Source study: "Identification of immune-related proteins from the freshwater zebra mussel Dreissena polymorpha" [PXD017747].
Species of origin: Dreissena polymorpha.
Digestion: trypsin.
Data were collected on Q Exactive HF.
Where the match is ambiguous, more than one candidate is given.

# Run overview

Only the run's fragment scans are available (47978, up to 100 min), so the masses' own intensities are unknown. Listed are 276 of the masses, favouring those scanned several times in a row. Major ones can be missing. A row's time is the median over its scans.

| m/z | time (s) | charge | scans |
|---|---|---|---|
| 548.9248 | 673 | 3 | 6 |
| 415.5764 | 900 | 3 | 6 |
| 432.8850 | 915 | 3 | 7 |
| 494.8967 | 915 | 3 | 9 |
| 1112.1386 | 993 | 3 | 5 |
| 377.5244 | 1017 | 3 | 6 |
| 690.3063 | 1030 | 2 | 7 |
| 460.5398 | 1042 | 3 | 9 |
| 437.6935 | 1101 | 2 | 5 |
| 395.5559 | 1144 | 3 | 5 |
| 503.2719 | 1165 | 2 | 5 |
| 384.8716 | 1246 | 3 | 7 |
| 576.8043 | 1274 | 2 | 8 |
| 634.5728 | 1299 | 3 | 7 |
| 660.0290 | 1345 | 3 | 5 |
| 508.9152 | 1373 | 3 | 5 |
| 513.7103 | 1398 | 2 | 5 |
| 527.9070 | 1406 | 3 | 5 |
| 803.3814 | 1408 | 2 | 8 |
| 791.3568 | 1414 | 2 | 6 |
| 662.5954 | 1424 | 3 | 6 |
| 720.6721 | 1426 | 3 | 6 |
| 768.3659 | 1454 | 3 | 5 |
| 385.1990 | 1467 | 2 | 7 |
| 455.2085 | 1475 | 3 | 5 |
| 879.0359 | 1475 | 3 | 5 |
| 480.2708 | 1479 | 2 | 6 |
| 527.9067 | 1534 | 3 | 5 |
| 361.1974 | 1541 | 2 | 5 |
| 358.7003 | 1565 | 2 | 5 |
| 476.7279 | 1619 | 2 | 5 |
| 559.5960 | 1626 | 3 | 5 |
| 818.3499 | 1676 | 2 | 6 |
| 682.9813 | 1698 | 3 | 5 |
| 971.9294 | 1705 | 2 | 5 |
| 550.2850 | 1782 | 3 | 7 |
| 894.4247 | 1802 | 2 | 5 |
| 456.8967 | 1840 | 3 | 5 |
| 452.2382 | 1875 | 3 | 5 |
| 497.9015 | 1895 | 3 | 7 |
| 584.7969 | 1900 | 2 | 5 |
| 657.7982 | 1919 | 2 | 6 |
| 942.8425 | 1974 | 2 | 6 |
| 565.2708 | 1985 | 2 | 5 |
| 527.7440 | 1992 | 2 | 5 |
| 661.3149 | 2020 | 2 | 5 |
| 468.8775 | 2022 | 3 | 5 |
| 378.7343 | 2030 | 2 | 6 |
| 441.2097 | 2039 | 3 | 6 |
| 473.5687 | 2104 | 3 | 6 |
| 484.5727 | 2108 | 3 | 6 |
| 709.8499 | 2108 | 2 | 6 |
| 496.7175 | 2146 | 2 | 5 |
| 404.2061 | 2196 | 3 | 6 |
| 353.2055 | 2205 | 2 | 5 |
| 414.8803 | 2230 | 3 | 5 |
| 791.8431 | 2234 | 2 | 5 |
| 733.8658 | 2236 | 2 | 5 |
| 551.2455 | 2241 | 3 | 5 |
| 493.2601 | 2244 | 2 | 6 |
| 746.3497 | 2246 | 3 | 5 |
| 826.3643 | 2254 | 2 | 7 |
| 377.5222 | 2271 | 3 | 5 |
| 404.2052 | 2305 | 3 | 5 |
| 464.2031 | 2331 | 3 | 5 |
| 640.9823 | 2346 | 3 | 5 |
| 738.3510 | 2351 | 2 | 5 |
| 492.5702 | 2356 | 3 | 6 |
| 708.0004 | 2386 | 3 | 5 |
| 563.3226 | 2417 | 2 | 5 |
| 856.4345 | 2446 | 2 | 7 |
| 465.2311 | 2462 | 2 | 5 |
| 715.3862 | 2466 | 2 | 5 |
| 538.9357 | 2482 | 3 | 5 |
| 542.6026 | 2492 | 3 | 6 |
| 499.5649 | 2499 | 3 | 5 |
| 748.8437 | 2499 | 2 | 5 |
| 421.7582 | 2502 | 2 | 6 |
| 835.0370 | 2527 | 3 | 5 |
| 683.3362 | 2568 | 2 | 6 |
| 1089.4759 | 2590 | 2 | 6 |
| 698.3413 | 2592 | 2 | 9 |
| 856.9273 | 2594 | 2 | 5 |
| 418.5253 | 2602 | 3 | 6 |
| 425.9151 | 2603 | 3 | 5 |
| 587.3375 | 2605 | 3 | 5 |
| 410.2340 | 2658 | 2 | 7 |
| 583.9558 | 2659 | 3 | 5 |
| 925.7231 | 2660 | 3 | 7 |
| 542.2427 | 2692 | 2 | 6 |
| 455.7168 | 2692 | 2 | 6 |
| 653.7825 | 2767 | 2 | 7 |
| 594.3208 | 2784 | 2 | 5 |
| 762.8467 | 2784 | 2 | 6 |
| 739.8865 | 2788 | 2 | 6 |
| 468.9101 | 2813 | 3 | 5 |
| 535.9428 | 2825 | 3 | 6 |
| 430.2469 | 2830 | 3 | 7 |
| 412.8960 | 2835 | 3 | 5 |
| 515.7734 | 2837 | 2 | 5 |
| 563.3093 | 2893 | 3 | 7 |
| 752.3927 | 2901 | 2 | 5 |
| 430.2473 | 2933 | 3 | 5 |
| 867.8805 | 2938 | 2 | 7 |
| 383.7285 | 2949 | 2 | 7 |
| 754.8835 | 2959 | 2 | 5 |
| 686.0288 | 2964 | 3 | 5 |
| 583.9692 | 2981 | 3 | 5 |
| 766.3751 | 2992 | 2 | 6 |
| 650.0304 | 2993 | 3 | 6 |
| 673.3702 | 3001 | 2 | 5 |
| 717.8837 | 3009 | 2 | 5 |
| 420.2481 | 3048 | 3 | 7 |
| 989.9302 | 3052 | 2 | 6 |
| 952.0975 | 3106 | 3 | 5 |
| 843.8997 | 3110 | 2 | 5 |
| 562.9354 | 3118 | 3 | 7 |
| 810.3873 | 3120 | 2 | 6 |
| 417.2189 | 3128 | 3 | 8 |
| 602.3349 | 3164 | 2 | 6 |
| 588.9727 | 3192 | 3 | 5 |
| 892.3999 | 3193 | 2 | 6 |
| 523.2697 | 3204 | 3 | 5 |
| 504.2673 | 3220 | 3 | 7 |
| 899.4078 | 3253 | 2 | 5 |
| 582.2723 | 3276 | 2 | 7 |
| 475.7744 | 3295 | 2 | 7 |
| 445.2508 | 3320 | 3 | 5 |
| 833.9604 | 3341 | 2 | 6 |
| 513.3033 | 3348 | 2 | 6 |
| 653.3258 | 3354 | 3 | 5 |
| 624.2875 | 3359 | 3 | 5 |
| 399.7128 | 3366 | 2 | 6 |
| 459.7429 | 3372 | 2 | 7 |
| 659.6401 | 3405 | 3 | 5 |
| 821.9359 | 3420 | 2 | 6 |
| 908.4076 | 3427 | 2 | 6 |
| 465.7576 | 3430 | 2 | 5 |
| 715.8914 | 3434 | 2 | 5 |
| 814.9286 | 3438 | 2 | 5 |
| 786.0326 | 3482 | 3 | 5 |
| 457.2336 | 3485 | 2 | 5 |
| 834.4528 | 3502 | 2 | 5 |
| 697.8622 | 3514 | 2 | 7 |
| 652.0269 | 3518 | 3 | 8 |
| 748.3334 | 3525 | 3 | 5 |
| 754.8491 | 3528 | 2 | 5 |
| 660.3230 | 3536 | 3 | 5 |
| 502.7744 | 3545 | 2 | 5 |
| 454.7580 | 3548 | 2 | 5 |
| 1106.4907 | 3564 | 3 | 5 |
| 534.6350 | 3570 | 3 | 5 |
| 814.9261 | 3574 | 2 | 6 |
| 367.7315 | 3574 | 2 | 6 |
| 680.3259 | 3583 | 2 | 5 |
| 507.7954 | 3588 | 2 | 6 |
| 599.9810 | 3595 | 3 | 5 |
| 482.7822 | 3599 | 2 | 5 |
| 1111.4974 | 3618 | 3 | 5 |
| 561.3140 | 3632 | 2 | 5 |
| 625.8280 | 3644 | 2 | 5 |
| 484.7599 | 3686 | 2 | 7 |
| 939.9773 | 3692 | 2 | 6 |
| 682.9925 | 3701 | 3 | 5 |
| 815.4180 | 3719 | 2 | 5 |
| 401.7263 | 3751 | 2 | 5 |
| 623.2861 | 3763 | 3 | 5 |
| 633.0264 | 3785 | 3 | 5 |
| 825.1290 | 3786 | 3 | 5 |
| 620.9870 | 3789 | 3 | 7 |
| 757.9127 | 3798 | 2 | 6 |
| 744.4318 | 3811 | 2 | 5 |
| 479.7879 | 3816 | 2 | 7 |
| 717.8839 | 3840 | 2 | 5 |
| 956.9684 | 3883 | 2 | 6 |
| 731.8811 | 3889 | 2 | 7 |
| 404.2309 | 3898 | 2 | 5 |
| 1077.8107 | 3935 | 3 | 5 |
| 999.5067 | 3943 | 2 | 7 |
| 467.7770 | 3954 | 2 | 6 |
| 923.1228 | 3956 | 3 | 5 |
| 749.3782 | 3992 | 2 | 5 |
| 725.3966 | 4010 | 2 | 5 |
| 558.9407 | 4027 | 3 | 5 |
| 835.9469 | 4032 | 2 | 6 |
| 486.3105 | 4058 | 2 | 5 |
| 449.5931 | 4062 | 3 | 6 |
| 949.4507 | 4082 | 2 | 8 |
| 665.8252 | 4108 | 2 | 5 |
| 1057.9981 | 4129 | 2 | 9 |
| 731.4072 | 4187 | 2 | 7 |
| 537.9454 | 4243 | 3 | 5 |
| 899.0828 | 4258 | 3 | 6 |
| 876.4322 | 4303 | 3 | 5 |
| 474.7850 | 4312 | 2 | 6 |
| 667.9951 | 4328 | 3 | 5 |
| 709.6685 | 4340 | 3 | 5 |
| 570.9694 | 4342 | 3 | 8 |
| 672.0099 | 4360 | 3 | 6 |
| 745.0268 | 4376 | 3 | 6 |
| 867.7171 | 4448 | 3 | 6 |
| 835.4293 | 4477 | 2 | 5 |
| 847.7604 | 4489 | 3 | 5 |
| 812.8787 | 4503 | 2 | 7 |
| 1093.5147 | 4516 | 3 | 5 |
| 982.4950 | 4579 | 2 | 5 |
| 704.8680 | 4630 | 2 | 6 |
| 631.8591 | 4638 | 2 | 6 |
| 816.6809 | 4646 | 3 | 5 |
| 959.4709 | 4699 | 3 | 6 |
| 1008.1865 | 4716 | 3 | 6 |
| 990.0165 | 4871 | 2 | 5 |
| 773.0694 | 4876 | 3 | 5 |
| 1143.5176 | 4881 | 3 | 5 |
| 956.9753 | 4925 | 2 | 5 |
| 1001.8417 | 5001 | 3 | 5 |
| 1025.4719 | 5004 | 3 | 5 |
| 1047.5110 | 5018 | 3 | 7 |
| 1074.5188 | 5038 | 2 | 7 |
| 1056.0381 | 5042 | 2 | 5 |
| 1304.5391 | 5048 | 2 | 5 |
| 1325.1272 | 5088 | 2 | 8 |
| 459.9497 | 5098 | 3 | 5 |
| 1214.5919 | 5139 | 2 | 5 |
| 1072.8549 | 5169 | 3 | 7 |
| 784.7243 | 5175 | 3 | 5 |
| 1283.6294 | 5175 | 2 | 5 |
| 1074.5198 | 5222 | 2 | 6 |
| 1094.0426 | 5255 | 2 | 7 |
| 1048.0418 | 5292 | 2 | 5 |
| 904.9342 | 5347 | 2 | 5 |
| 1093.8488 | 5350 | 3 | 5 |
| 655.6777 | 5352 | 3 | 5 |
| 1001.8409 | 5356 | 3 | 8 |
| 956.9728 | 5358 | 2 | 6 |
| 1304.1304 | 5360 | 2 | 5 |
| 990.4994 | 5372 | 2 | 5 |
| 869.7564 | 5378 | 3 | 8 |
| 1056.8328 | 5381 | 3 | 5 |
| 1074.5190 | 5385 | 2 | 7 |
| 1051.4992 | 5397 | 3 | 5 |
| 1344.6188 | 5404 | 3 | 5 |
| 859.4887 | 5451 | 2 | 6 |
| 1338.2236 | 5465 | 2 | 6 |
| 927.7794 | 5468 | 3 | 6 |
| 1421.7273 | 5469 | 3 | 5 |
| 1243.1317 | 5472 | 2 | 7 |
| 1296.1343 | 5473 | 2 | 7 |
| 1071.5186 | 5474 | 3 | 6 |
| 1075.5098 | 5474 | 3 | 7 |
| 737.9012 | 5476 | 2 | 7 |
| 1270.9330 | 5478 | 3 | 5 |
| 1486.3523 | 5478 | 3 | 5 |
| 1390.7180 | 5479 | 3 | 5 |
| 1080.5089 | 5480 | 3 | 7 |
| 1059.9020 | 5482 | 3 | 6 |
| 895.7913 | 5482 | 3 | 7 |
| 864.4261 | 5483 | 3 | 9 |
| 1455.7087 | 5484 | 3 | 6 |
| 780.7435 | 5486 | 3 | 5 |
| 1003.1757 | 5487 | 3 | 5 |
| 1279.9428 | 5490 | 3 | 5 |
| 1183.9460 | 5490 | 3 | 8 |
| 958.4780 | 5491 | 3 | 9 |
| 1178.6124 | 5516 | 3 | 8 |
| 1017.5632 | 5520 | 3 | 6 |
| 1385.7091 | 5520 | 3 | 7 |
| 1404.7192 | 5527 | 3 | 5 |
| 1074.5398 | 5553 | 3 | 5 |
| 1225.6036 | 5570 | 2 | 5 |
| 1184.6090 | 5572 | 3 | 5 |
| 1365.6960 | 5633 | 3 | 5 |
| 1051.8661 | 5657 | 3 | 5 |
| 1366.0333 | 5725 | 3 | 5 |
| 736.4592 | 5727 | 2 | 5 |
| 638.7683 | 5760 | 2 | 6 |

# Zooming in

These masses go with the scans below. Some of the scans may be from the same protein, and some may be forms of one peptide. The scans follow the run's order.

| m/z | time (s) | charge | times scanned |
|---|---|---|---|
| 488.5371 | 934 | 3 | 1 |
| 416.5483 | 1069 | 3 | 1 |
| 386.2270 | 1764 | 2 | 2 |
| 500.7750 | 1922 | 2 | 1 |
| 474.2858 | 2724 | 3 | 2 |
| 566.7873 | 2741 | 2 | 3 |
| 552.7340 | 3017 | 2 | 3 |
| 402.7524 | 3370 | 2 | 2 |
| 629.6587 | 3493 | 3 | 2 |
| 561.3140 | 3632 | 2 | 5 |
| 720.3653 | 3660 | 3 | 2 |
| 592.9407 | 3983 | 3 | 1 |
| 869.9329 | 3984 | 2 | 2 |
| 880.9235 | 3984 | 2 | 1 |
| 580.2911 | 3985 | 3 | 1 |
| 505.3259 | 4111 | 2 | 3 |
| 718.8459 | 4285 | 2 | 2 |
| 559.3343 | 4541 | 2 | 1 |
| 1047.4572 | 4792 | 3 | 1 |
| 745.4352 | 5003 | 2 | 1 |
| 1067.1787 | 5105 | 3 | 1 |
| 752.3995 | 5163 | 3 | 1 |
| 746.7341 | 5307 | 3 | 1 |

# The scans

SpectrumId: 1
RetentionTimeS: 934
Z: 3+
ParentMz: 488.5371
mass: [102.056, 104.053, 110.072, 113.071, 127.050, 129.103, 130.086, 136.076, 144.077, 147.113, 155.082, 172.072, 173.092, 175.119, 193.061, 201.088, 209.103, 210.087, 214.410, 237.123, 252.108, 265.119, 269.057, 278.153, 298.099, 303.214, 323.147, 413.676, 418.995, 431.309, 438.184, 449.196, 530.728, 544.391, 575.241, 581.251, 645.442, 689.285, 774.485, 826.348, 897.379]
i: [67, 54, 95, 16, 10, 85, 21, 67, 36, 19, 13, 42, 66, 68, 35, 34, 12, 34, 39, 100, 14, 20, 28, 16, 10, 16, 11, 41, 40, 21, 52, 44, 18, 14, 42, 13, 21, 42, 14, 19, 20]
Assigned peaks: 104.053 = imm M | 110.072 = imm H | 129.103 = y1-H2O | 130.086 = y1-NH3 | 136.076 = imm Y | 144.077 = a2 | 147.113 = y1 | 172.072 = b2 | 209.103 = internal AH | 237.123 = internal TY-CO | 252.108 = internal HN | 265.119 = internal TY | 278.153 = y2 | 298.099 = internal HC[Carbamidomethyl] | 323.147 = internal AHN | 413.676 = y6 2+ | 438.184 = y3 | 449.196 = y7 2+ | 530.728 = y8 2+ | 575.241 = y4 | 581.251 = y9 2+ | 689.285 = y5 | 826.348 = y6 | 897.379 = y7
Candidate: NGMTYAHNHC[Carbamidomethyl]MK
Chance of being right: 0.99
Protein: Actin-modulator (DPMN_005511, A0A9D4MQI3)

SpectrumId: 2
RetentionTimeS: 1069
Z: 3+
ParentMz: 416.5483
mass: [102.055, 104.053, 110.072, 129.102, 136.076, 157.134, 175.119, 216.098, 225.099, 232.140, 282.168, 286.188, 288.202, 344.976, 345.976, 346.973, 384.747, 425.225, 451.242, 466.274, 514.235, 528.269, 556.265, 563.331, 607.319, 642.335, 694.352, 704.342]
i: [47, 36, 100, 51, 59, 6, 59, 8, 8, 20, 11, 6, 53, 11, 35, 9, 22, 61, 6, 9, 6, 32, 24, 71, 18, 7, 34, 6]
Assigned peaks: 102.055 = imm E | 104.053 = imm M | 136.076 = imm Y | 175.119 = y1 | 282.168 = y4 2+ | 286.188 = y2-NH3 | 425.225 = b4 | 466.274 = y3 | 528.269 = a5 | 556.265 = b5 | 563.331 = y4
Candidate: RGPNMEPYKR
Chance of being right: 0.99
Protein: Uncharacterized protein (DPMN_026635, A0A9D4LRI0)

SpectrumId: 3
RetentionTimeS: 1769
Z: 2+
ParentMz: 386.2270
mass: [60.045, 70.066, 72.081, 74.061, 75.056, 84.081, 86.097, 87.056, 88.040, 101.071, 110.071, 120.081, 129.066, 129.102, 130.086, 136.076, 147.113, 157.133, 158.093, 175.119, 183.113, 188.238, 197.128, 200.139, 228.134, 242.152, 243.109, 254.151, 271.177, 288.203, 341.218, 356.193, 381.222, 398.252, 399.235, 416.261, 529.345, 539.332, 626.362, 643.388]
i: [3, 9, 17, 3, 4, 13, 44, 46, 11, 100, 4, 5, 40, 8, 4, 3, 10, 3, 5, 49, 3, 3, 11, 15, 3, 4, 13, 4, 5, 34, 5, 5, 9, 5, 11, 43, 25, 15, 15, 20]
Assigned peaks: 86.097 = imm L/I | 87.056 = imm N | 101.071 = a2 | 129.066 = b2 | 158.093 = y1-NH3 | 175.119 = y1 | 200.139 = internal NL-CO | 228.134 = internal NL | 242.152 = internal LQ | 243.109 = b3 | 271.177 = y2-NH3 | 288.203 = y2 | 356.193 = b4 | 398.252 = y3-H2O | 399.235 = y3-NH3 | 416.261 = y3 | 529.345 = y4 | 626.362 = y5-NH3 | 643.388 = y5
Candidate: GANLQIR
Chance of being right: 0.90
Protein: Actin-modulator (DPMN_005511, A0A9D4MQI3)

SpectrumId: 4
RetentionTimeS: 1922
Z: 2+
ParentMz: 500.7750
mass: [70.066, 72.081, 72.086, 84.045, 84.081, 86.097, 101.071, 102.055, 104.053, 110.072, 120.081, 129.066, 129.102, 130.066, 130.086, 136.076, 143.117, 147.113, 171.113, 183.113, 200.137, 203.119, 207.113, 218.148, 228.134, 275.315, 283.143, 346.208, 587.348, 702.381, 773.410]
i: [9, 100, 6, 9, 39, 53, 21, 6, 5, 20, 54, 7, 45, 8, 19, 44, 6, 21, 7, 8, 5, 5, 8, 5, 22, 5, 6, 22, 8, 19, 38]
Assigned peaks: 72.081 = imm V | 84.045 = imm Q-NH3 | 84.081 = imm K-NH3 | 86.097 = imm L/I | 101.071 = a2 | 129.066 = b2 | 129.102 = y1-H2O | 130.086 = y1-NH3 | 143.117 = internal AV-CO | 147.113 = y1 | 171.113 = internal AV | 200.137 = a3 | 218.148 = y2 | 228.134 = b3 | 346.208 = y4 | 587.348 = y6 | 702.381 = y7 | 773.410 = y8
Candidate: GAVADIQGAAK
Chance of being right: 0.99
Protein: Dienelactone hydrolase domain-containing protein (DPMN_183205, A0A9D4DHS5)

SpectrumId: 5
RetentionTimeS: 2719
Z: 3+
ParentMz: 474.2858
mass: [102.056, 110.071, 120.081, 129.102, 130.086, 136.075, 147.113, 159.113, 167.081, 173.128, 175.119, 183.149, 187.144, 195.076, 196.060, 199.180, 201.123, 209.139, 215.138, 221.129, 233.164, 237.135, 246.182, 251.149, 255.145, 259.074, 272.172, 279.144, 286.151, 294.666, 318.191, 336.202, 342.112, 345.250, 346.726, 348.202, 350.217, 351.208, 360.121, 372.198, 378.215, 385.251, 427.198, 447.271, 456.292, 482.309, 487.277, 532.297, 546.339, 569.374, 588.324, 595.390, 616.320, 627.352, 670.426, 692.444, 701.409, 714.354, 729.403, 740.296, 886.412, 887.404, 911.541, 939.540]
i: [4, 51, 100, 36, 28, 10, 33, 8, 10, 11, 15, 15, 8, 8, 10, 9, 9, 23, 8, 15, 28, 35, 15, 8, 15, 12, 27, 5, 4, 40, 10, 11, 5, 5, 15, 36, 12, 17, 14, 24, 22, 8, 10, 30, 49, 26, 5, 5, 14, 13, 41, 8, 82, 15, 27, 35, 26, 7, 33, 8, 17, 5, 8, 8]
Assigned peaks: 110.071 = imm H | 120.081 = imm F | 129.102 = y1-H2O | 130.086 = y1-NH3 | 147.113 = y1 | 173.128 = y3 2+ | 246.182 = y2 | 336.202 = internal HVV | 345.250 = y3 | 346.726 = y6 2+ | 348.202 = internal PIH | 350.217 = internal IHV | 372.198 = b3 | 447.271 = internal PIHV | 482.309 = y4 | 546.339 = internal PIHVV | 588.324 = a5 | 595.390 = y5 | 616.320 = b5 | 692.444 = y6 | 701.409 = a6 | 729.403 = b6 | 911.541 = a8 | 939.540 = b8
Candidate: TNRPFLPIHVVK
Chance of being right: 0.99
Protein: Actin-modulator (DPMN_005511, A0A9D4MQI3)

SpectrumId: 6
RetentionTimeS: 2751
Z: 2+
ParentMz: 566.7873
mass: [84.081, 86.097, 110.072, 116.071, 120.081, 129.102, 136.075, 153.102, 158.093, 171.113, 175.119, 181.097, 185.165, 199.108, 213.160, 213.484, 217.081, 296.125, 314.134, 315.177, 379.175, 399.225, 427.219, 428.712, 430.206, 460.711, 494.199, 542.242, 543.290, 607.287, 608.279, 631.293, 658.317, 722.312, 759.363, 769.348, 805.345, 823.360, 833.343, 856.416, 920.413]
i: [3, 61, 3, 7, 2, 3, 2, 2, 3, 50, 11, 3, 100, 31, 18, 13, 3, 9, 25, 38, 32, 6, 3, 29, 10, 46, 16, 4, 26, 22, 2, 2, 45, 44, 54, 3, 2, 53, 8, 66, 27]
Assigned peaks: 86.097 = imm L/I | 158.093 = y1-NH3 | 171.113 = internal PT-CO | 175.119 = y1 | 181.097 = internal PT-H2O | 185.165 = a2 | 199.108 = internal PT | 213.160 = b2 | 217.081 = internal TD | 296.125 = internal PTD-H2O | 314.134 = internal PTD | 315.177 = y3-CH4SO | 379.175 = y3 | 427.219 = internal PTDL | 428.712 = y8-CH4SO 2+ | 430.206 = y4-CH4SO | 460.711 = y8 2+ | 494.199 = y4 | 542.242 = internal PTDLD | 543.290 = y5-CH4SO | 607.287 = y5 | 658.317 = y6-CH4SO | 722.312 = y6 | 759.363 = y7-CH4SO | 805.345 = y7-H2O | 823.360 = y7 | 856.416 = y8-CH4SO | 920.413 = y8
Candidate: LVPTDLDGM[Oxidation]R
Chance of being right: 0.99
Protein: Uncharacterized protein (DPMN_026950, A0A9D4RET4)

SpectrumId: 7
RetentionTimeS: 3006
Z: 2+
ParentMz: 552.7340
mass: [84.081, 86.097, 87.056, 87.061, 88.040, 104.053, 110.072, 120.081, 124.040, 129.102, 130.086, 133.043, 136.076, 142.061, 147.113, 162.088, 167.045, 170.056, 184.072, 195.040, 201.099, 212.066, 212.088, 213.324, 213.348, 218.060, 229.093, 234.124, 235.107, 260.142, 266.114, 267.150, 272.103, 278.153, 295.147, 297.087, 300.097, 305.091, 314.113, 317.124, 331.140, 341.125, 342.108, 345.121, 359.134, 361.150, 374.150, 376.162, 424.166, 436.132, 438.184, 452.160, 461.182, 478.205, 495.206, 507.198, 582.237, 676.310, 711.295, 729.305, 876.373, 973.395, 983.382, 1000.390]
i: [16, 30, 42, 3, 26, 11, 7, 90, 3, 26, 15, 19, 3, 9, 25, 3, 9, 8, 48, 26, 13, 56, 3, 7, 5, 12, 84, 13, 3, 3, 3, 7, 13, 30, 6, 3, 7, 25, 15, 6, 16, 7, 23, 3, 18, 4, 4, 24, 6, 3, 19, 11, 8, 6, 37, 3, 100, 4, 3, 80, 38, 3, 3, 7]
Assigned peaks: 84.081 = imm K-NH3 | 87.056 = a1 | 104.053 = imm M | 120.081 = imm F | 129.102 = y1-H2O | 130.086 = y1-NH3 | 133.043 = imm C(cam) | 147.113 = y1 | 201.099 = a2 | 212.066 = b2-NH3 | 218.060 = internal GC[Carbamidomethyl] | 229.093 = b2 | 235.107 = internal FS | 260.142 = y2-H2O | 278.153 = y2 | 305.091 = internal SGC[Carbamidomethyl] | 359.134 = b3-NH3 | 376.162 = b3 | 436.132 = internal SGC[Carbamidomethyl]M | 438.184 = y3 | 452.160 = internal FSGC[Carbamidomethyl] | 495.206 = y4 | 582.237 = y5 | 711.295 = y6-H2O | 729.305 = y6 | 876.373 = y7 | 973.395 = y8-NH3
Candidate: NNFFSGC[Carbamidomethyl]MK
Chance of being right: 0.99
Protein: Uncharacterized protein (DPMN_026950, A0A9D4RET4)

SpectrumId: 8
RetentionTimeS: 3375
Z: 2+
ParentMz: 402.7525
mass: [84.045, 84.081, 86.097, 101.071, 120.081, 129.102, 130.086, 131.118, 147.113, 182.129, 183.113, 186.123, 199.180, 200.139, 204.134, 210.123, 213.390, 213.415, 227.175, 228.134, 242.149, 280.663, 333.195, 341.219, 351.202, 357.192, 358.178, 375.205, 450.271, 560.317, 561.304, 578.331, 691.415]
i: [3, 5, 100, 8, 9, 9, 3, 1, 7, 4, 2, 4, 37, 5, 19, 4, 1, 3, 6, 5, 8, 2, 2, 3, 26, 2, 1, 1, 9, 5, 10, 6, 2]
Assigned peaks: 84.045 = imm Q-NH3 | 84.081 = imm K-NH3 | 86.097 = imm L/I | 101.071 = imm Q | 120.081 = imm F | 129.102 = y1-H2O | 130.086 = y1-NH3 | 147.113 = y1 | 186.123 = y2-H2O | 199.180 = a2 | 200.139 = internal QV-CO | 204.134 = y2 | 227.175 = b2 | 228.134 = internal QV | 242.149 = internal LQ | 341.219 = internal LQV | 351.202 = y3 | 375.205 = internal QVF | 450.271 = y4 | 561.304 = y5-NH3 | 578.331 = y5 | 691.415 = y6
Candidate: LLQVFGK
Chance of being right: 0.99
Protein: Actin-modulator (DPMN_005511, A0A9D4MQI3)

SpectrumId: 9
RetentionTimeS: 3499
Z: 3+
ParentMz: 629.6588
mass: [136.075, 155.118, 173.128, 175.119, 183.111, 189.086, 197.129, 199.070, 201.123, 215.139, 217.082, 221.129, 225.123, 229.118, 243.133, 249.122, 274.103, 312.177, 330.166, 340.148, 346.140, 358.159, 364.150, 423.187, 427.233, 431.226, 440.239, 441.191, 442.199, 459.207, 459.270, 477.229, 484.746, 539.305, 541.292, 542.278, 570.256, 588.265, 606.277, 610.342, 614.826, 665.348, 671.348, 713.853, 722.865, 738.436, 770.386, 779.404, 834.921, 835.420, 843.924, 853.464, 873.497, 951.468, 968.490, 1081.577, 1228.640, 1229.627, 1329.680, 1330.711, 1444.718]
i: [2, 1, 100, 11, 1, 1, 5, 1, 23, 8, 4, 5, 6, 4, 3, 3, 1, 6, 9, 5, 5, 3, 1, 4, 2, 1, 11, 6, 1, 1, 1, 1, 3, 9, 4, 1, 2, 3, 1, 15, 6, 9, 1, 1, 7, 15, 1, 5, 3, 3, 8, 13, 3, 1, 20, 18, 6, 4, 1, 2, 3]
Assigned peaks: 173.128 = a2 | 175.119 = y1 | 183.111 = b2-H2O | 189.086 = internal DT-CO | 199.070 = internal DT-H2O | 201.123 = b2 | 215.139 = internal EL-CO | 217.082 = internal DT | 221.129 = internal TF-CO | 225.123 = internal EL-H2O | 229.118 = internal VE | 243.133 = internal EL | 249.122 = internal TF | 312.177 = y2 | 330.166 = b3 | 340.148 = internal ELD-H2O | 346.140 = internal DTF-H2O | 358.159 = internal ELD | 364.150 = internal DTF | 427.233 = y7 2+ | 440.239 = y3 | 459.207 = internal ELDT | 484.746 = y8 2+ | 539.305 = y4 | 541.292 = y9 2+ | 610.342 = y5 | 614.826 = y10 2+ | 665.348 = y11 2+ | 713.853 = y12-H2O 2+ | 722.865 = y12 2+ | 738.436 = y6 | 779.404 = y13 2+ | 834.921 = y14-H2O 2+ | 835.420 = y14-NH3 2+ | 843.924 = y14 2+ | 853.464 = y7 | 951.468 = y8-NH3 | 968.490 = y8 | 1081.577 = y9 | 1228.640 = y10 | 1329.680 = y11 | 1444.718 = y12
Candidate: TVELDTFLDDKAVQHR
Chance of being right: 0.99
Protein: Actin-modulator (DPMN_005511, A0A9D4MQI3)

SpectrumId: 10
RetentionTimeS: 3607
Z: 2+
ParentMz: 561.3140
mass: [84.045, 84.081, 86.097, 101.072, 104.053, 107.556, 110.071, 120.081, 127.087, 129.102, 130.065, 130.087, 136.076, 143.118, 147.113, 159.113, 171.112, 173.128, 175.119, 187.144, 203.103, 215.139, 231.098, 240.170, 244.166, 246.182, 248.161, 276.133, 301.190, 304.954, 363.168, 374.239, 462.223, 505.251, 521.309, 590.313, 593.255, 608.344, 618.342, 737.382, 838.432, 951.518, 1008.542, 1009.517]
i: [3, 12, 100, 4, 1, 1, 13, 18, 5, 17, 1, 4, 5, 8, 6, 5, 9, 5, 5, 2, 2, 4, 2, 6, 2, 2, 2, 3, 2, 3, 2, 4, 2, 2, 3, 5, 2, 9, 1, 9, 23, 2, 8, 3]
Assigned peaks: 84.045 = imm E-H2O | 84.081 = imm K-NH3 | 86.097 = imm L/I | 101.072 = imm Q | 120.081 = imm F | 129.102 = y1-H2O | 130.087 = y1-NH3 | 143.118 = a2 | 147.113 = y1 | 171.112 = b2 | 187.144 = internal IT-CO | 203.103 = internal TE-CO | 215.139 = internal IT | 231.098 = internal TE | 246.182 = y2 | 276.133 = internal FQ | 363.168 = internal SFQ | 374.239 = y3 | 521.309 = y4 | 608.344 = y5 | 737.382 = y6 | 838.432 = y7 | 951.518 = y8 | 1008.542 = y9
Candidate: LGITESFQVK
Chance of being right: 0.99
Protein: CCT-beta (DPMN_052626, A0A9D4CLM0)

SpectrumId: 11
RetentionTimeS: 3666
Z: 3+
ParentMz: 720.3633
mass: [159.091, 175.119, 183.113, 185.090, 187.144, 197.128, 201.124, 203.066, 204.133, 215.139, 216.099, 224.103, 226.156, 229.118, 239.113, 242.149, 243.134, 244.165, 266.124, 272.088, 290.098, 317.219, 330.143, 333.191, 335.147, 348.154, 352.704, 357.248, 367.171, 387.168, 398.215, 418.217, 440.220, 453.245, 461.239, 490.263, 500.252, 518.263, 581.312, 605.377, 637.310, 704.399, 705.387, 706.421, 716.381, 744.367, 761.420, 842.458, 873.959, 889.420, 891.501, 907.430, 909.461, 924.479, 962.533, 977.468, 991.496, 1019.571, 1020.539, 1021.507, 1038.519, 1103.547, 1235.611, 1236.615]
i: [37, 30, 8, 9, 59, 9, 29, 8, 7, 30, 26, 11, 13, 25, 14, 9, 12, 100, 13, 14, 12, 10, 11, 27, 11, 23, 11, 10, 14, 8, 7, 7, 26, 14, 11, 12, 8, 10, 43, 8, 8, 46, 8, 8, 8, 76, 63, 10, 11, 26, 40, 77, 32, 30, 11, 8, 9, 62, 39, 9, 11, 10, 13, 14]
Assigned peaks: 185.090 = internal PS | 187.144 = a2 | 197.128 = b2-H2O | 215.139 = b2 | 216.099 = internal TN | 226.156 = y2-H2O | 239.113 = internal TH | 244.165 = y2 | 266.124 = internal HQ | 330.143 = internal PSY-H2O | 348.154 = internal PSY | 352.704 = y6 2+ | 357.248 = y3 | 367.171 = internal THQ | 440.220 = internal YYI | 453.245 = b4 | 461.239 = internal PSYL | 581.312 = b5 | 704.399 = y6 | 744.367 = b6 | 761.420 = y7 | 889.420 = b7-H2O | 907.430 = b7 | 924.479 = y8 | 1021.507 = y9-NH3 | 1038.519 = y9 | 1103.547 = b9-H2O | 1235.611 = b10 | 1236.615 = b10 M+1
Candidate: TITHQYYITNYGPSYLPK
Chance of being right: 0.99
Protein: Integrin alpha third immunoglobulin-like domain-containing protein (DPMN_191444, A0A9D3Y2B4)
Probable second peptide in the scan: SDSMGAGQTALVFR (2+, m/z 720.35): 175.119 = y1 | 203.066 = b2 | 290.098 = b3 | 605.377 = y5 | 706.421 = y6 | 891.501 = y8

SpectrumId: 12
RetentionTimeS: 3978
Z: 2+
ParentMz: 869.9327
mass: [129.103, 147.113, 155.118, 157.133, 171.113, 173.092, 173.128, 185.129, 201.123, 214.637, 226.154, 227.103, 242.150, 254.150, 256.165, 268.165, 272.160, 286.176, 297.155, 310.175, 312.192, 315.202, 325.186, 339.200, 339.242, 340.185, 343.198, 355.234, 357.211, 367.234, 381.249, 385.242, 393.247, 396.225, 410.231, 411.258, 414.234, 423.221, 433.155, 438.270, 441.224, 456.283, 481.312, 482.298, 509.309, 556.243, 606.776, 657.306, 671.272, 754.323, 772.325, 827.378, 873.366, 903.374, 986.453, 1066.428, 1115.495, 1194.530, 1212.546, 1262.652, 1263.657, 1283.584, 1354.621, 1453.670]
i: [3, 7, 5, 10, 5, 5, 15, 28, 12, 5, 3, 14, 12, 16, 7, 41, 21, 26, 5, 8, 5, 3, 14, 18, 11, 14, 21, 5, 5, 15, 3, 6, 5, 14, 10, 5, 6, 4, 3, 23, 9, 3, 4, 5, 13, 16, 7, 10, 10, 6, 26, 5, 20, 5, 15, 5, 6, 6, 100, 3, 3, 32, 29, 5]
Assigned peaks: 129.103 = y1-H2O | 147.113 = y1 | 157.133 = a2 | 171.113 = internal VA | 173.092 = internal AT | 173.128 = internal TV-CO | 185.129 = b2 | 201.123 = internal TV | 227.103 = internal PE | 242.150 = internal VAA | 254.150 = internal ATV-H2O | 268.165 = b3-H2O | 272.160 = internal ATV | 286.176 = b3 | 310.175 = y2 | 340.185 = internal PEL | 343.198 = internal ATVA | 367.234 = b4-H2O | 385.242 = b4 | 433.155 = internal TTDD | 438.270 = b5-H2O | 456.283 = b5 | 509.309 = b6-H2O | 556.243 = y4 | 606.776 = y10 2+ | 657.306 = internal PELTTD | 671.272 = y5 | 772.325 = y6 | 873.366 = y7 | 986.453 = y8 | 1115.495 = y9 | 1194.530 = y10-H2O | 1212.546 = y10 | 1283.584 = y11 | 1354.621 = y12
Candidate: LATVAAPELTTDDMYK
Chance of being right: 0.99
Protein: Uncharacterized protein (DPMN_026950, A0A9D4RET4)

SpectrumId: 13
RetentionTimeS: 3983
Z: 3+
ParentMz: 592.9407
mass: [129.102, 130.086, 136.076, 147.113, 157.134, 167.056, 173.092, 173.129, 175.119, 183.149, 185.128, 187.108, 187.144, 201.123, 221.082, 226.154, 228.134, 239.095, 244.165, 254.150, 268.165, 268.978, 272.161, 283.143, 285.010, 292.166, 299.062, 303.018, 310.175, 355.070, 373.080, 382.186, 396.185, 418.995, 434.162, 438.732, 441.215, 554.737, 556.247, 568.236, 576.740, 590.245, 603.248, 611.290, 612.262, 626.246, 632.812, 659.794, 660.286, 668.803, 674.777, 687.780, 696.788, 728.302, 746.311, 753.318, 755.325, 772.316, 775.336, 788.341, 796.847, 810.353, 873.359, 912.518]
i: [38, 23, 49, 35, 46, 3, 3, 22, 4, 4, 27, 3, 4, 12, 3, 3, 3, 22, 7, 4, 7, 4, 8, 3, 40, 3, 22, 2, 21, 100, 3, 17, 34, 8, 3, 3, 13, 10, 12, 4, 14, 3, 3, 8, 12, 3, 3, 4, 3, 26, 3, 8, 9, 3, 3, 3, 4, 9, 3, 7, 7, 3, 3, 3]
Compared with scan 12, this peptide measures about 37.95 Da heavier. Shared peaks include that scan's b2, y1, y2, y4, y6 and y7.
Assigned peaks: 129.102 = y1-H2O | 130.086 = y1-NH3 | 136.076 = imm Y | 147.113 = y1 | 157.134 = a2 | 185.128 = b2 | 254.150 = internal ATV-H2O | 268.165 = b3-H2O | 272.161 = internal ATV | 292.166 = y2-H2O | 310.175 = y2 | 441.215 = y3 | 556.247 = y4 | 687.780 = y12-H2O 2+ | 696.788 = y12 2+ | 746.311 = y13 2+ | 772.316 = y6 | 788.341 = y14-NH3 2+ | 796.847 = y14 2+ | 873.359 = y7
Candidate: LATVAAPELTTDDMYK with a calcium ion in place of two protons (+37.947 Da); the site is not settled
Chance of being right: 0.90
Protein: Uncharacterized protein (DPMN_026950, A0A9D4RET4)

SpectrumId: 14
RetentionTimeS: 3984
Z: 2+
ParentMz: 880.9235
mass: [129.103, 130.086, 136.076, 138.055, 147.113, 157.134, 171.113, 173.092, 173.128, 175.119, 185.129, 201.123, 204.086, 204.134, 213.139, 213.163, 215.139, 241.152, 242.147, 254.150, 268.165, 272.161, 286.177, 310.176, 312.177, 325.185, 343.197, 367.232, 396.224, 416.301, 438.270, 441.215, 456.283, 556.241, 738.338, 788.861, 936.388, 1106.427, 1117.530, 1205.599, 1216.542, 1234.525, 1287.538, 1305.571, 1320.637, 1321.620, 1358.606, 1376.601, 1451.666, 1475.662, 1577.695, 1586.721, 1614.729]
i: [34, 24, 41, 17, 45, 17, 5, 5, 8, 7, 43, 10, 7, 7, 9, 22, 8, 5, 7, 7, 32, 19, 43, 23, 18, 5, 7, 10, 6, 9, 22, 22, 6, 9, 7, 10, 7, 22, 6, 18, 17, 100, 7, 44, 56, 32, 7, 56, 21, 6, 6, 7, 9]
Compared with scan 12, this peptide measures about 21.98 Da heavier. Shared peaks include that scan's b2, b3, b5, y1, y2 and y4. Moved by the same mass: scan 12's y10 to 1234.525, y11 to 1305.571, y12 to 1376.601.
Assigned peaks: 129.103 = y1-H2O | 130.086 = y1-NH3 | 136.076 = imm Y | 147.113 = y1 | 157.134 = a2 | 171.113 = internal VA | 173.092 = internal AT | 173.128 = internal TV-CO | 185.129 = b2 | 201.123 = internal TV | 215.139 = internal LT | 242.147 = internal VAA | 254.150 = internal ATV-H2O | 268.165 = b3-H2O | 272.161 = internal ATV | 286.177 = b3 | 310.176 = y2 | 343.197 = internal ATVA | 367.232 = b4-H2O | 438.270 = b5-H2O | 441.215 = y3 | 456.283 = b5 | 556.241 = y4 | 738.338 = y13 2+ | 788.861 = y14 2+ | 1205.599 = b12 | 1234.525 = y10 | 1287.538 = y11-H2O | 1305.571 = y11 | 1320.637 = b13 | 1376.601 = y12 | 1451.666 = b14 | 1475.662 = y13 | 1614.729 = b15
Candidate: LATVAAPELTTDDMYK, carrying a sodium ion in place of a proton (+21.982 Da) at an undetermined site
Chance of being right: 0.90
Protein: Uncharacterized protein (DPMN_026950, A0A9D4RET4)

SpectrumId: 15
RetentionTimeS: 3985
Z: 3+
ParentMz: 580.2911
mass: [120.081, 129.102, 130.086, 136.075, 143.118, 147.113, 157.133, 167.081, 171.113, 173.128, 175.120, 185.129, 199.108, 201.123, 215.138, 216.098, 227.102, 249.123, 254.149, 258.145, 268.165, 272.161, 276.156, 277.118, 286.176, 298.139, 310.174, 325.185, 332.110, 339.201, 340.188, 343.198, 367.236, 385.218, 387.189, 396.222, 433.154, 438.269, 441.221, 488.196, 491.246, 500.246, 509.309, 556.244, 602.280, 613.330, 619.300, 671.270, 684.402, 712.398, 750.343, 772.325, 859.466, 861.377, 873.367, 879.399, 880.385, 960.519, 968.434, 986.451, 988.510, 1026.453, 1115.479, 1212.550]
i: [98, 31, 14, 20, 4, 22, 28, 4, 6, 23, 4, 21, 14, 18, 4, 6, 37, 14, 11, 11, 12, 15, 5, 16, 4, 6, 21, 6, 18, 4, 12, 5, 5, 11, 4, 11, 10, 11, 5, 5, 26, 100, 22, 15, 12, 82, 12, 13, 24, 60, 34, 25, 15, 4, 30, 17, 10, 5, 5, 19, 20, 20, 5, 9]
Same neutral mass as scan 12, in a different charge state and at about the same time. Recurring here: scan 12's y1, y2, y4, y5, y6, y7, y8 and y10.
Assigned peaks: 129.102 = y1-H2O | 130.086 = y1-NH3 | 136.075 = imm Y | 147.113 = y1 | 157.133 = a2 | 185.129 = b2 | 254.149 = internal ATV-H2O | 268.165 = b3-H2O | 272.161 = internal ATV | 286.176 = b3 | 298.139 = internal APE | 310.174 = y2 | 332.110 = internal TDD | 339.201 = internal VAAP | 340.188 = internal PEL | 343.198 = internal ATVA | 367.236 = b4-H2O | 433.154 = internal TTDD | 438.269 = b5-H2O | 441.221 = y3 | 509.309 = b6-H2O | 556.244 = y4 | 671.270 = y5 | 772.325 = y6 | 873.367 = y7 | 968.434 = y8-H2O | 986.451 = y8 | 1212.550 = y10
Candidate: LATVAAPELTTDDMYK
Chance of being right: 0.99
Protein: Uncharacterized protein (DPMN_026950, A0A9D4RET4)

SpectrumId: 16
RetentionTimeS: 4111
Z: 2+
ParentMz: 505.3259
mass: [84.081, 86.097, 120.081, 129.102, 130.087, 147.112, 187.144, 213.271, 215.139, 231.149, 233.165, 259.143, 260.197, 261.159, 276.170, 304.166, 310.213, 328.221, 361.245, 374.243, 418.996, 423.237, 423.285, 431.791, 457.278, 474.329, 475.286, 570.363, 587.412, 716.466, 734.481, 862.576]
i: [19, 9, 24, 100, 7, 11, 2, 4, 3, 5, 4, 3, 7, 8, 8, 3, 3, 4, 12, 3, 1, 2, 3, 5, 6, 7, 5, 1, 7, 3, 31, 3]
Assigned peaks: 84.081 = imm K-NH3 | 86.097 = imm L/I | 120.081 = imm F | 129.102 = y1-H2O | 130.087 = y1-NH3 | 147.112 = y1 | 187.144 = internal LT-CO | 215.139 = internal LT | 233.165 = internal FL-CO | 259.143 = b2-NH3 | 260.197 = y2 | 261.159 = internal FL | 276.170 = b2 | 310.213 = internal LLT-H2O | 328.221 = internal LLT | 361.245 = y3 | 374.243 = internal FLL | 423.237 = b3 | 431.791 = y7 2+ | 474.329 = y4 | 587.412 = y5 | 716.466 = y6-H2O | 734.481 = y6 | 862.576 = y7
Candidate: FKFLLTLK
Chance of being right: 0.99
Protein: Uncharacterized protein (DPMN_026950, A0A9D4RET4)

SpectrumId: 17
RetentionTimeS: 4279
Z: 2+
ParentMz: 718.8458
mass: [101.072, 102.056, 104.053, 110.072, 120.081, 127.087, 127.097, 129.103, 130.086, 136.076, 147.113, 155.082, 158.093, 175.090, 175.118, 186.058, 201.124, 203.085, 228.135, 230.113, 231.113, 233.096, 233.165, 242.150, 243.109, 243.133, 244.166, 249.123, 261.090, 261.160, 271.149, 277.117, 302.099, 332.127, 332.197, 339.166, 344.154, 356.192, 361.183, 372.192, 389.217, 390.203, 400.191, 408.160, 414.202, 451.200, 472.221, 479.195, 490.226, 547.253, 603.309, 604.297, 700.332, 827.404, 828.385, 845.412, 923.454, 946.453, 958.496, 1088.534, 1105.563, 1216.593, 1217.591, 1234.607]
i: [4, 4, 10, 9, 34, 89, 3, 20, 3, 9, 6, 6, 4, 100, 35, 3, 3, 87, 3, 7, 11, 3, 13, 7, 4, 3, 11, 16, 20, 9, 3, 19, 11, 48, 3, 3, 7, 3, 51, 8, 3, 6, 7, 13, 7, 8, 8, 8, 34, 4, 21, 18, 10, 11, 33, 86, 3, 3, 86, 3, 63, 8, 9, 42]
Assigned peaks: 101.072 = imm Q | 102.056 = imm E | 104.053 = imm M | 120.081 = imm F | 158.093 = y1-NH3 | 175.090 = a2 | 175.118 = y1 | 203.085 = b2 | 228.135 = internal NI | 233.096 = internal ME-CO | 233.165 = internal FL-CO | 242.150 = internal LQ | 243.109 = internal QN | 243.133 = internal IE | 249.123 = internal EF-CO | 261.090 = internal ME | 261.160 = internal FL | 277.117 = internal EF | 332.127 = b3 | 344.154 = y3-NH3 | 356.192 = internal LQN | 361.183 = y3 | 372.192 = internal EFL-H2O | 389.217 = internal FLQ | 390.203 = internal EFL | 408.160 = internal MEF | 414.202 = y7-H2O 2+ | 451.200 = a4 | 479.195 = b4 | 490.226 = y4 | 603.309 = y5 | 700.332 = y6-NH3 | 827.404 = y7-H2O | 828.385 = y7-NH3 | 845.412 = y7 | 958.496 = y8 | 1088.534 = y9-NH3 | 1105.563 = y9 | 1216.593 = y10-H2O | 1217.591 = y10-H2O M+1 | 1234.607 = y10
Candidate: AMEFLQNIEGER
Chance of being right: 0.99
Protein: Actin-modulator (DPMN_005511, A0A9D4MQI3)

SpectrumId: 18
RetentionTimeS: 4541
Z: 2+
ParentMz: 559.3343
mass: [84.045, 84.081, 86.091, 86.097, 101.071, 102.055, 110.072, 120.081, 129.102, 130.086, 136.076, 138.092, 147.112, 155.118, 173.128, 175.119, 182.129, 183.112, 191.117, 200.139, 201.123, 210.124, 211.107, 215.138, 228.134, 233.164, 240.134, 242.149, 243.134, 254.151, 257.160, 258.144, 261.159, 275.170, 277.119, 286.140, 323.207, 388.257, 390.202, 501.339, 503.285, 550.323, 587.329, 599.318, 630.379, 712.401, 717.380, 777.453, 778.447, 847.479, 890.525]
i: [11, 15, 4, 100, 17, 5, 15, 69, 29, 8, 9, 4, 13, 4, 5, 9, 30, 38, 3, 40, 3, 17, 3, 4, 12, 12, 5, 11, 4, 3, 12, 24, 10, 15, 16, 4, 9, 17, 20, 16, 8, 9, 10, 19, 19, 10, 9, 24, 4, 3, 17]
Assigned peaks: 84.045 = imm E-H2O | 84.081 = imm K-NH3 | 86.097 = imm L/I | 101.071 = a1 | 102.055 = imm E | 120.081 = imm F | 129.102 = y1-H2O | 130.086 = y1-NH3 | 147.112 = y1 | 200.139 = a2 | 210.124 = b2-H2O | 211.107 = b2-NH3 | 215.138 = internal EI-CO | 228.134 = b2 | 233.164 = internal LF-CO | 242.149 = internal LQ | 243.134 = internal EI | 257.160 = y2-H2O | 258.144 = y2-NH3 | 261.159 = internal LF | 275.170 = y2 | 277.119 = internal FE | 323.207 = b3-H2O | 388.257 = y3 | 390.202 = internal LFE | 501.339 = y4 | 503.285 = internal LFEI | 550.323 = precursor-H2O 2+ | 599.318 = b5-H2O | 630.379 = y5 | 712.401 = b6-H2O | 777.453 = y6 | 890.525 = y7
Candidate: QVLFEILQK
Chance of being right: 0.99
Protein: Uncharacterized protein (DPMN_026635, A0A9D4LRI0)

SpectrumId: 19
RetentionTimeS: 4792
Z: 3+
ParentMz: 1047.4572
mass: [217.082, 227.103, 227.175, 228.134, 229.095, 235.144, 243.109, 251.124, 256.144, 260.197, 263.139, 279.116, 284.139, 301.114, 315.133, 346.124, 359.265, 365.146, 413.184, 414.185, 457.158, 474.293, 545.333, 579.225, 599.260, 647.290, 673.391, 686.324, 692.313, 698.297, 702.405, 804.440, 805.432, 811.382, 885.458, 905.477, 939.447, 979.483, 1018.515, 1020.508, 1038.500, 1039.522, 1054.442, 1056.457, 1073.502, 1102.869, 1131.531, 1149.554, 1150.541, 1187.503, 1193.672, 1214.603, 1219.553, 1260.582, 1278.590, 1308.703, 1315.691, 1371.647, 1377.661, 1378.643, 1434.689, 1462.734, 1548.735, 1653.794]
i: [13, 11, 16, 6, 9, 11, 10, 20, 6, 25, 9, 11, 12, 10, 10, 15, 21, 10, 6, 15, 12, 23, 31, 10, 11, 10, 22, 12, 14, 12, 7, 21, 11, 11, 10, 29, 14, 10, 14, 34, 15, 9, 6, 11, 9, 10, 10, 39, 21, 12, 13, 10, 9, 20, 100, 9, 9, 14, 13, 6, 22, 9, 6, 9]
Assigned peaks: 217.082 = internal DT | 229.095 = internal NN | 243.109 = internal GAN | 251.124 = a2 | 260.197 = y2 | 279.116 = b2 | 301.114 = internal GNE | 315.133 = internal QAD | 346.124 = internal EDT | 359.265 = y3 | 365.146 = internal SYN | 474.293 = y4 | 545.333 = y5 | 579.225 = b5 | 673.391 = y6 | 692.313 = b6 | 804.440 = y7 | 905.477 = y8 | 1020.508 = y9 | 1056.457 = b9 | 1131.531 = y10-H2O | 1149.554 = y10 | 1187.503 = b10 | 1260.582 = y11-H2O | 1278.590 = y11 | 1377.661 = y12 | 1434.689 = y13 | 1548.735 = y14
Candidate: MFGNELSYNMYGANNGVEEDTMQADVLK
Chance of being right: 0.99
Protein: Vitellinogen open beta-sheet domain-containing protein (DPMN_105046, A0A9D4HE49)

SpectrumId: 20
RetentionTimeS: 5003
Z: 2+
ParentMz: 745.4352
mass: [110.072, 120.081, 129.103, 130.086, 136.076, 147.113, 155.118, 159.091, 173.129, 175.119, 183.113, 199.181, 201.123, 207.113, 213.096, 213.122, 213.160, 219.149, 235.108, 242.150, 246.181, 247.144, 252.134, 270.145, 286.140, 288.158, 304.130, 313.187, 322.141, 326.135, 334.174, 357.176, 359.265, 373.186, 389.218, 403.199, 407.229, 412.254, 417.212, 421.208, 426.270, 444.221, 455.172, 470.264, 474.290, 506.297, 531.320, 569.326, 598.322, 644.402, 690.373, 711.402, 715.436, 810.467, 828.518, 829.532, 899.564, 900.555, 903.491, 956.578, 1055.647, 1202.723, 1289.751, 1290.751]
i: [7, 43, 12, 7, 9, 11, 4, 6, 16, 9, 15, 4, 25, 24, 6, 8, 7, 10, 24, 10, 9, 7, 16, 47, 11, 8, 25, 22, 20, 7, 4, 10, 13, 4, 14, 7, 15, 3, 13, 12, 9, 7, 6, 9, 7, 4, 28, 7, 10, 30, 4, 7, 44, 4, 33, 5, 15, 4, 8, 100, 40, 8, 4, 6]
Assigned peaks: 120.081 = imm F | 129.103 = y1-H2O | 130.086 = y1-NH3 | 147.113 = y1 | 173.129 = a2 | 183.113 = b2-H2O | 201.123 = b2 | 207.113 = internal SF-CO | 213.160 = internal LV | 219.149 = internal FV-CO | 235.108 = internal SF | 242.150 = internal GAI | 246.181 = y2 | 247.144 = internal FV | 270.145 = b3-H2O | 286.140 = internal IGD | 288.158 = b3 | 304.130 = internal SSF-H2O | 313.187 = internal GAIA | 322.141 = internal SSF | 334.174 = internal SFV | 357.176 = internal AIGD | 359.265 = y3 | 417.212 = b4-H2O | 421.208 = internal SSFV | 474.290 = y4 | 531.320 = y5 | 644.402 = y6 | 715.436 = y7 | 828.518 = y8 | 899.564 = y9 | 956.578 = y10 | 1055.647 = y11 | 1202.723 = y12 | 1289.751 = y13
Candidate: LSSFVGAIAIGDLVK
Chance of being right: 0.99
Protein: CCT-beta (DPMN_052626, A0A9D4CLM0)

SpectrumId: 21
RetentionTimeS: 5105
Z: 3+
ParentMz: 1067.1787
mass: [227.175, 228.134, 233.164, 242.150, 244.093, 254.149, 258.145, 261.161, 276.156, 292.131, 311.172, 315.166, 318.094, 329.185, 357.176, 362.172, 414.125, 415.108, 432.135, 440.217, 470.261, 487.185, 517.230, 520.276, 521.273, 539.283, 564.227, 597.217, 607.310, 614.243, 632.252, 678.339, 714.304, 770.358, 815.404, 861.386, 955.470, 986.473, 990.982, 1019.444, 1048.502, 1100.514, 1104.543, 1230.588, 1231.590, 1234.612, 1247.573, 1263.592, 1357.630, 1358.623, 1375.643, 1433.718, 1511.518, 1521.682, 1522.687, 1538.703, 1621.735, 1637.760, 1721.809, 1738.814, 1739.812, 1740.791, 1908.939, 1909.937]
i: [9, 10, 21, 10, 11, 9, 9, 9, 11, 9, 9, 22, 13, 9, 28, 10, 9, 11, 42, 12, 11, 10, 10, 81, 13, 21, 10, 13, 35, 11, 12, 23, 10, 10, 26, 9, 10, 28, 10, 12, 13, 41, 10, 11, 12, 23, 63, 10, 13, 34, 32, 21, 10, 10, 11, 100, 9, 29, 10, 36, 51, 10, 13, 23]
Assigned peaks: no assignments
Candidate: unknown

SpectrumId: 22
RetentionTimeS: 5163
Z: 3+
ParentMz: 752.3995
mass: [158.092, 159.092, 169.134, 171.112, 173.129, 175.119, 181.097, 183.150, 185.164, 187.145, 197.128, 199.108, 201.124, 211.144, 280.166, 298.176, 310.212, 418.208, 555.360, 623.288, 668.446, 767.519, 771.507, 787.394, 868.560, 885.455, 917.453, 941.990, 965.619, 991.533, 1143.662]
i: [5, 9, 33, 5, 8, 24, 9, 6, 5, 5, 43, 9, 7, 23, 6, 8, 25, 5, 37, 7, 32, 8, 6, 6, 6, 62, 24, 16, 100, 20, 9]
Assigned peaks: 158.092 = y1-NH3 | 175.119 = y1 | 280.166 = internal PTV-H2O | 298.176 = internal PTV | 555.360 = y5 | 623.288 = b5 | 668.446 = y6 | 767.519 = y7 | 868.560 = y8 | 965.619 = y9
Candidate: NTM[Oxidation]FIDSSYTIPTVIGLPLR selected as M+1
Chance of being right: 0.90
Protein: Vitellinogen open beta-sheet domain-containing protein (DPMN_105046, A0A9D4HE49)

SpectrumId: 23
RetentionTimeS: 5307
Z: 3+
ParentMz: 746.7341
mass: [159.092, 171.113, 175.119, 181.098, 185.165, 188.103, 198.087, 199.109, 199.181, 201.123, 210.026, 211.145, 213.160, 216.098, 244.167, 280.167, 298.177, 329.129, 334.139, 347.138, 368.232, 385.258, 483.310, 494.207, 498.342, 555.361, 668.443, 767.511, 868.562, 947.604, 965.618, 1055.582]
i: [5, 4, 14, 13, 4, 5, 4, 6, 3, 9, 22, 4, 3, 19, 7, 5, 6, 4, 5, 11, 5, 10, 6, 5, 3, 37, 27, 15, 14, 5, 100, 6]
Assigned peaks: 171.113 = internal IG | 175.119 = y1 | 181.098 = internal PT-H2O | 185.165 = internal VI-CO | 188.103 = a2 | 198.087 = b2-H2O | 199.109 = internal PT | 201.123 = internal TV | 211.145 = internal IP | 213.160 = internal VI | 216.098 = b2 | 280.167 = internal PTV-H2O | 298.177 = internal PTV | 329.129 = b3-H2O | 347.138 = b3 | 368.232 = y3-NH3 | 385.258 = y3 | 483.310 = y9 2+ | 494.207 = b4 | 498.342 = y4 | 555.361 = y5 | 668.443 = y6 | 767.511 = y7 | 868.562 = y8 | 947.604 = y9-H2O | 965.618 = y9
Candidate: NTMFIDSSYTIPTVIGLPLR
Chance of being right: 0.99
Protein: Vitellinogen open beta-sheet domain-containing protein (DPMN_105046, A0A9D4HE49)

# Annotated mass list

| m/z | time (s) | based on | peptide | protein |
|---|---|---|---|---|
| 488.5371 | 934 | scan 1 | NGMTYAHNHC[Carbamidomethyl]MK | Actin-modulator (A0A9D4MQI3) |
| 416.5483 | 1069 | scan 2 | RGPNMEPYKR | Uncharacterized protein (A0A9D4LRI0) |
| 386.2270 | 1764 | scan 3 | GANLQIR | Actin-modulator (A0A9D4MQI3) |
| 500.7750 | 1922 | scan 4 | GAVADIQGAAK | Dienelactone hydrolase domain-containing protein (A0A9D4DHS5) |
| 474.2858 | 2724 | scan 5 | TNRPFLPIHVVK | Actin-modulator (A0A9D4MQI3) |
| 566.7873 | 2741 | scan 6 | LVPTDLDGM[Oxidation]R | Uncharacterized protein (A0A9D4RET4) |
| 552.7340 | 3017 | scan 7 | NNFFSGC[Carbamidomethyl]MK | Uncharacterized protein (A0A9D4RET4) |
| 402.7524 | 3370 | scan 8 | LLQVFGK | Actin-modulator (A0A9D4MQI3) |
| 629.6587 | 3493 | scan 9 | TVELDTFLDDKAVQHR | Actin-modulator (A0A9D4MQI3) |
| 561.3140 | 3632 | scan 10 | LGITESFQVK | CCT-beta (A0A9D4CLM0) |
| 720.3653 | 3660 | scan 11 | TITHQYYITNYGPSYLPK | Integrin alpha third immunoglobulin-like domain-containing protein (A0A9D3Y2B4) |
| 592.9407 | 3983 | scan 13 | LATVAAPELTTDDMYK + a calcium ion in place of two protons (+37.947 Da) (site open) | Uncharacterized protein (A0A9D4RET4) |
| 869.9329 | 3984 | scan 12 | LATVAAPELTTDDMYK | Uncharacterized protein (A0A9D4RET4) |
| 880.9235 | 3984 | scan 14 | LATVAAPELTTDDMYK with a sodium ion in place of a proton (+21.982 Da) (unlocalised) | Uncharacterized protein (A0A9D4RET4) |
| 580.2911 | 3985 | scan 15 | LATVAAPELTTDDMYK | Uncharacterized protein (A0A9D4RET4) |
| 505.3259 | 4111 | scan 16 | FKFLLTLK | Uncharacterized protein (A0A9D4RET4) |
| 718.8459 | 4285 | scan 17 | AMEFLQNIEGER | Actin-modulator (A0A9D4MQI3) |
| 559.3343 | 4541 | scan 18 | QVLFEILQK | Uncharacterized protein (A0A9D4LRI0) |
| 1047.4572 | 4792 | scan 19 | MFGNELSYNMYGANNGVEEDTMQADVLK | Vitellinogen open beta-sheet domain-containing protein (A0A9D4HE49) |
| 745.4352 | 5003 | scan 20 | LSSFVGAIAIGDLVK | CCT-beta (A0A9D4CLM0) |
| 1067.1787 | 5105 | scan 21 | unknown | - |
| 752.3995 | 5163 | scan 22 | NTM[Oxidation]FIDSSYTIPTVIGLPLR selected as M+1 | Vitellinogen open beta-sheet domain-containing protein (A0A9D4HE49) |
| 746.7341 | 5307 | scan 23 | NTMFIDSSYTIPTVIGLPLR | Vitellinogen open beta-sheet domain-containing protein (A0A9D4HE49) |

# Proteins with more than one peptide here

- Scans 1, 3, 5, 8, 9 and 17: 6 peptides of Actin-modulator (DPMN_005511, A0A9D4MQI3). These scans cover residues 175-190, 230-243, 282-293 and 390-413 of its 427 residues.
- Scans 2 and 18: 2 peptides of Uncharacterized protein (DPMN_026635, A0A9D4LRI0). These scans cover residues 7-15 and 262-271 of its 371 residues.
- Scans 6, 7, 12, 13, 14, 15 and 16: 4 peptides of Uncharacterized protein (DPMN_026950, A0A9D4RET4). These scans cover residues 34-42, 104-119, 151-160 and 182-189 of its 621 residues.
- Scans 10 and 20: 2 peptides of CCT-beta (DPMN_052626, A0A9D4CLM0). These scans cover residues 24-38 and 416-425 of its 460 residues.
- Scans 19, 22 and 23: 2 peptides of Vitellinogen open beta-sheet domain-containing protein (DPMN_105046, A0A9D4HE49). These scans cover residues 3-30 and 48-67 of its 103 residues.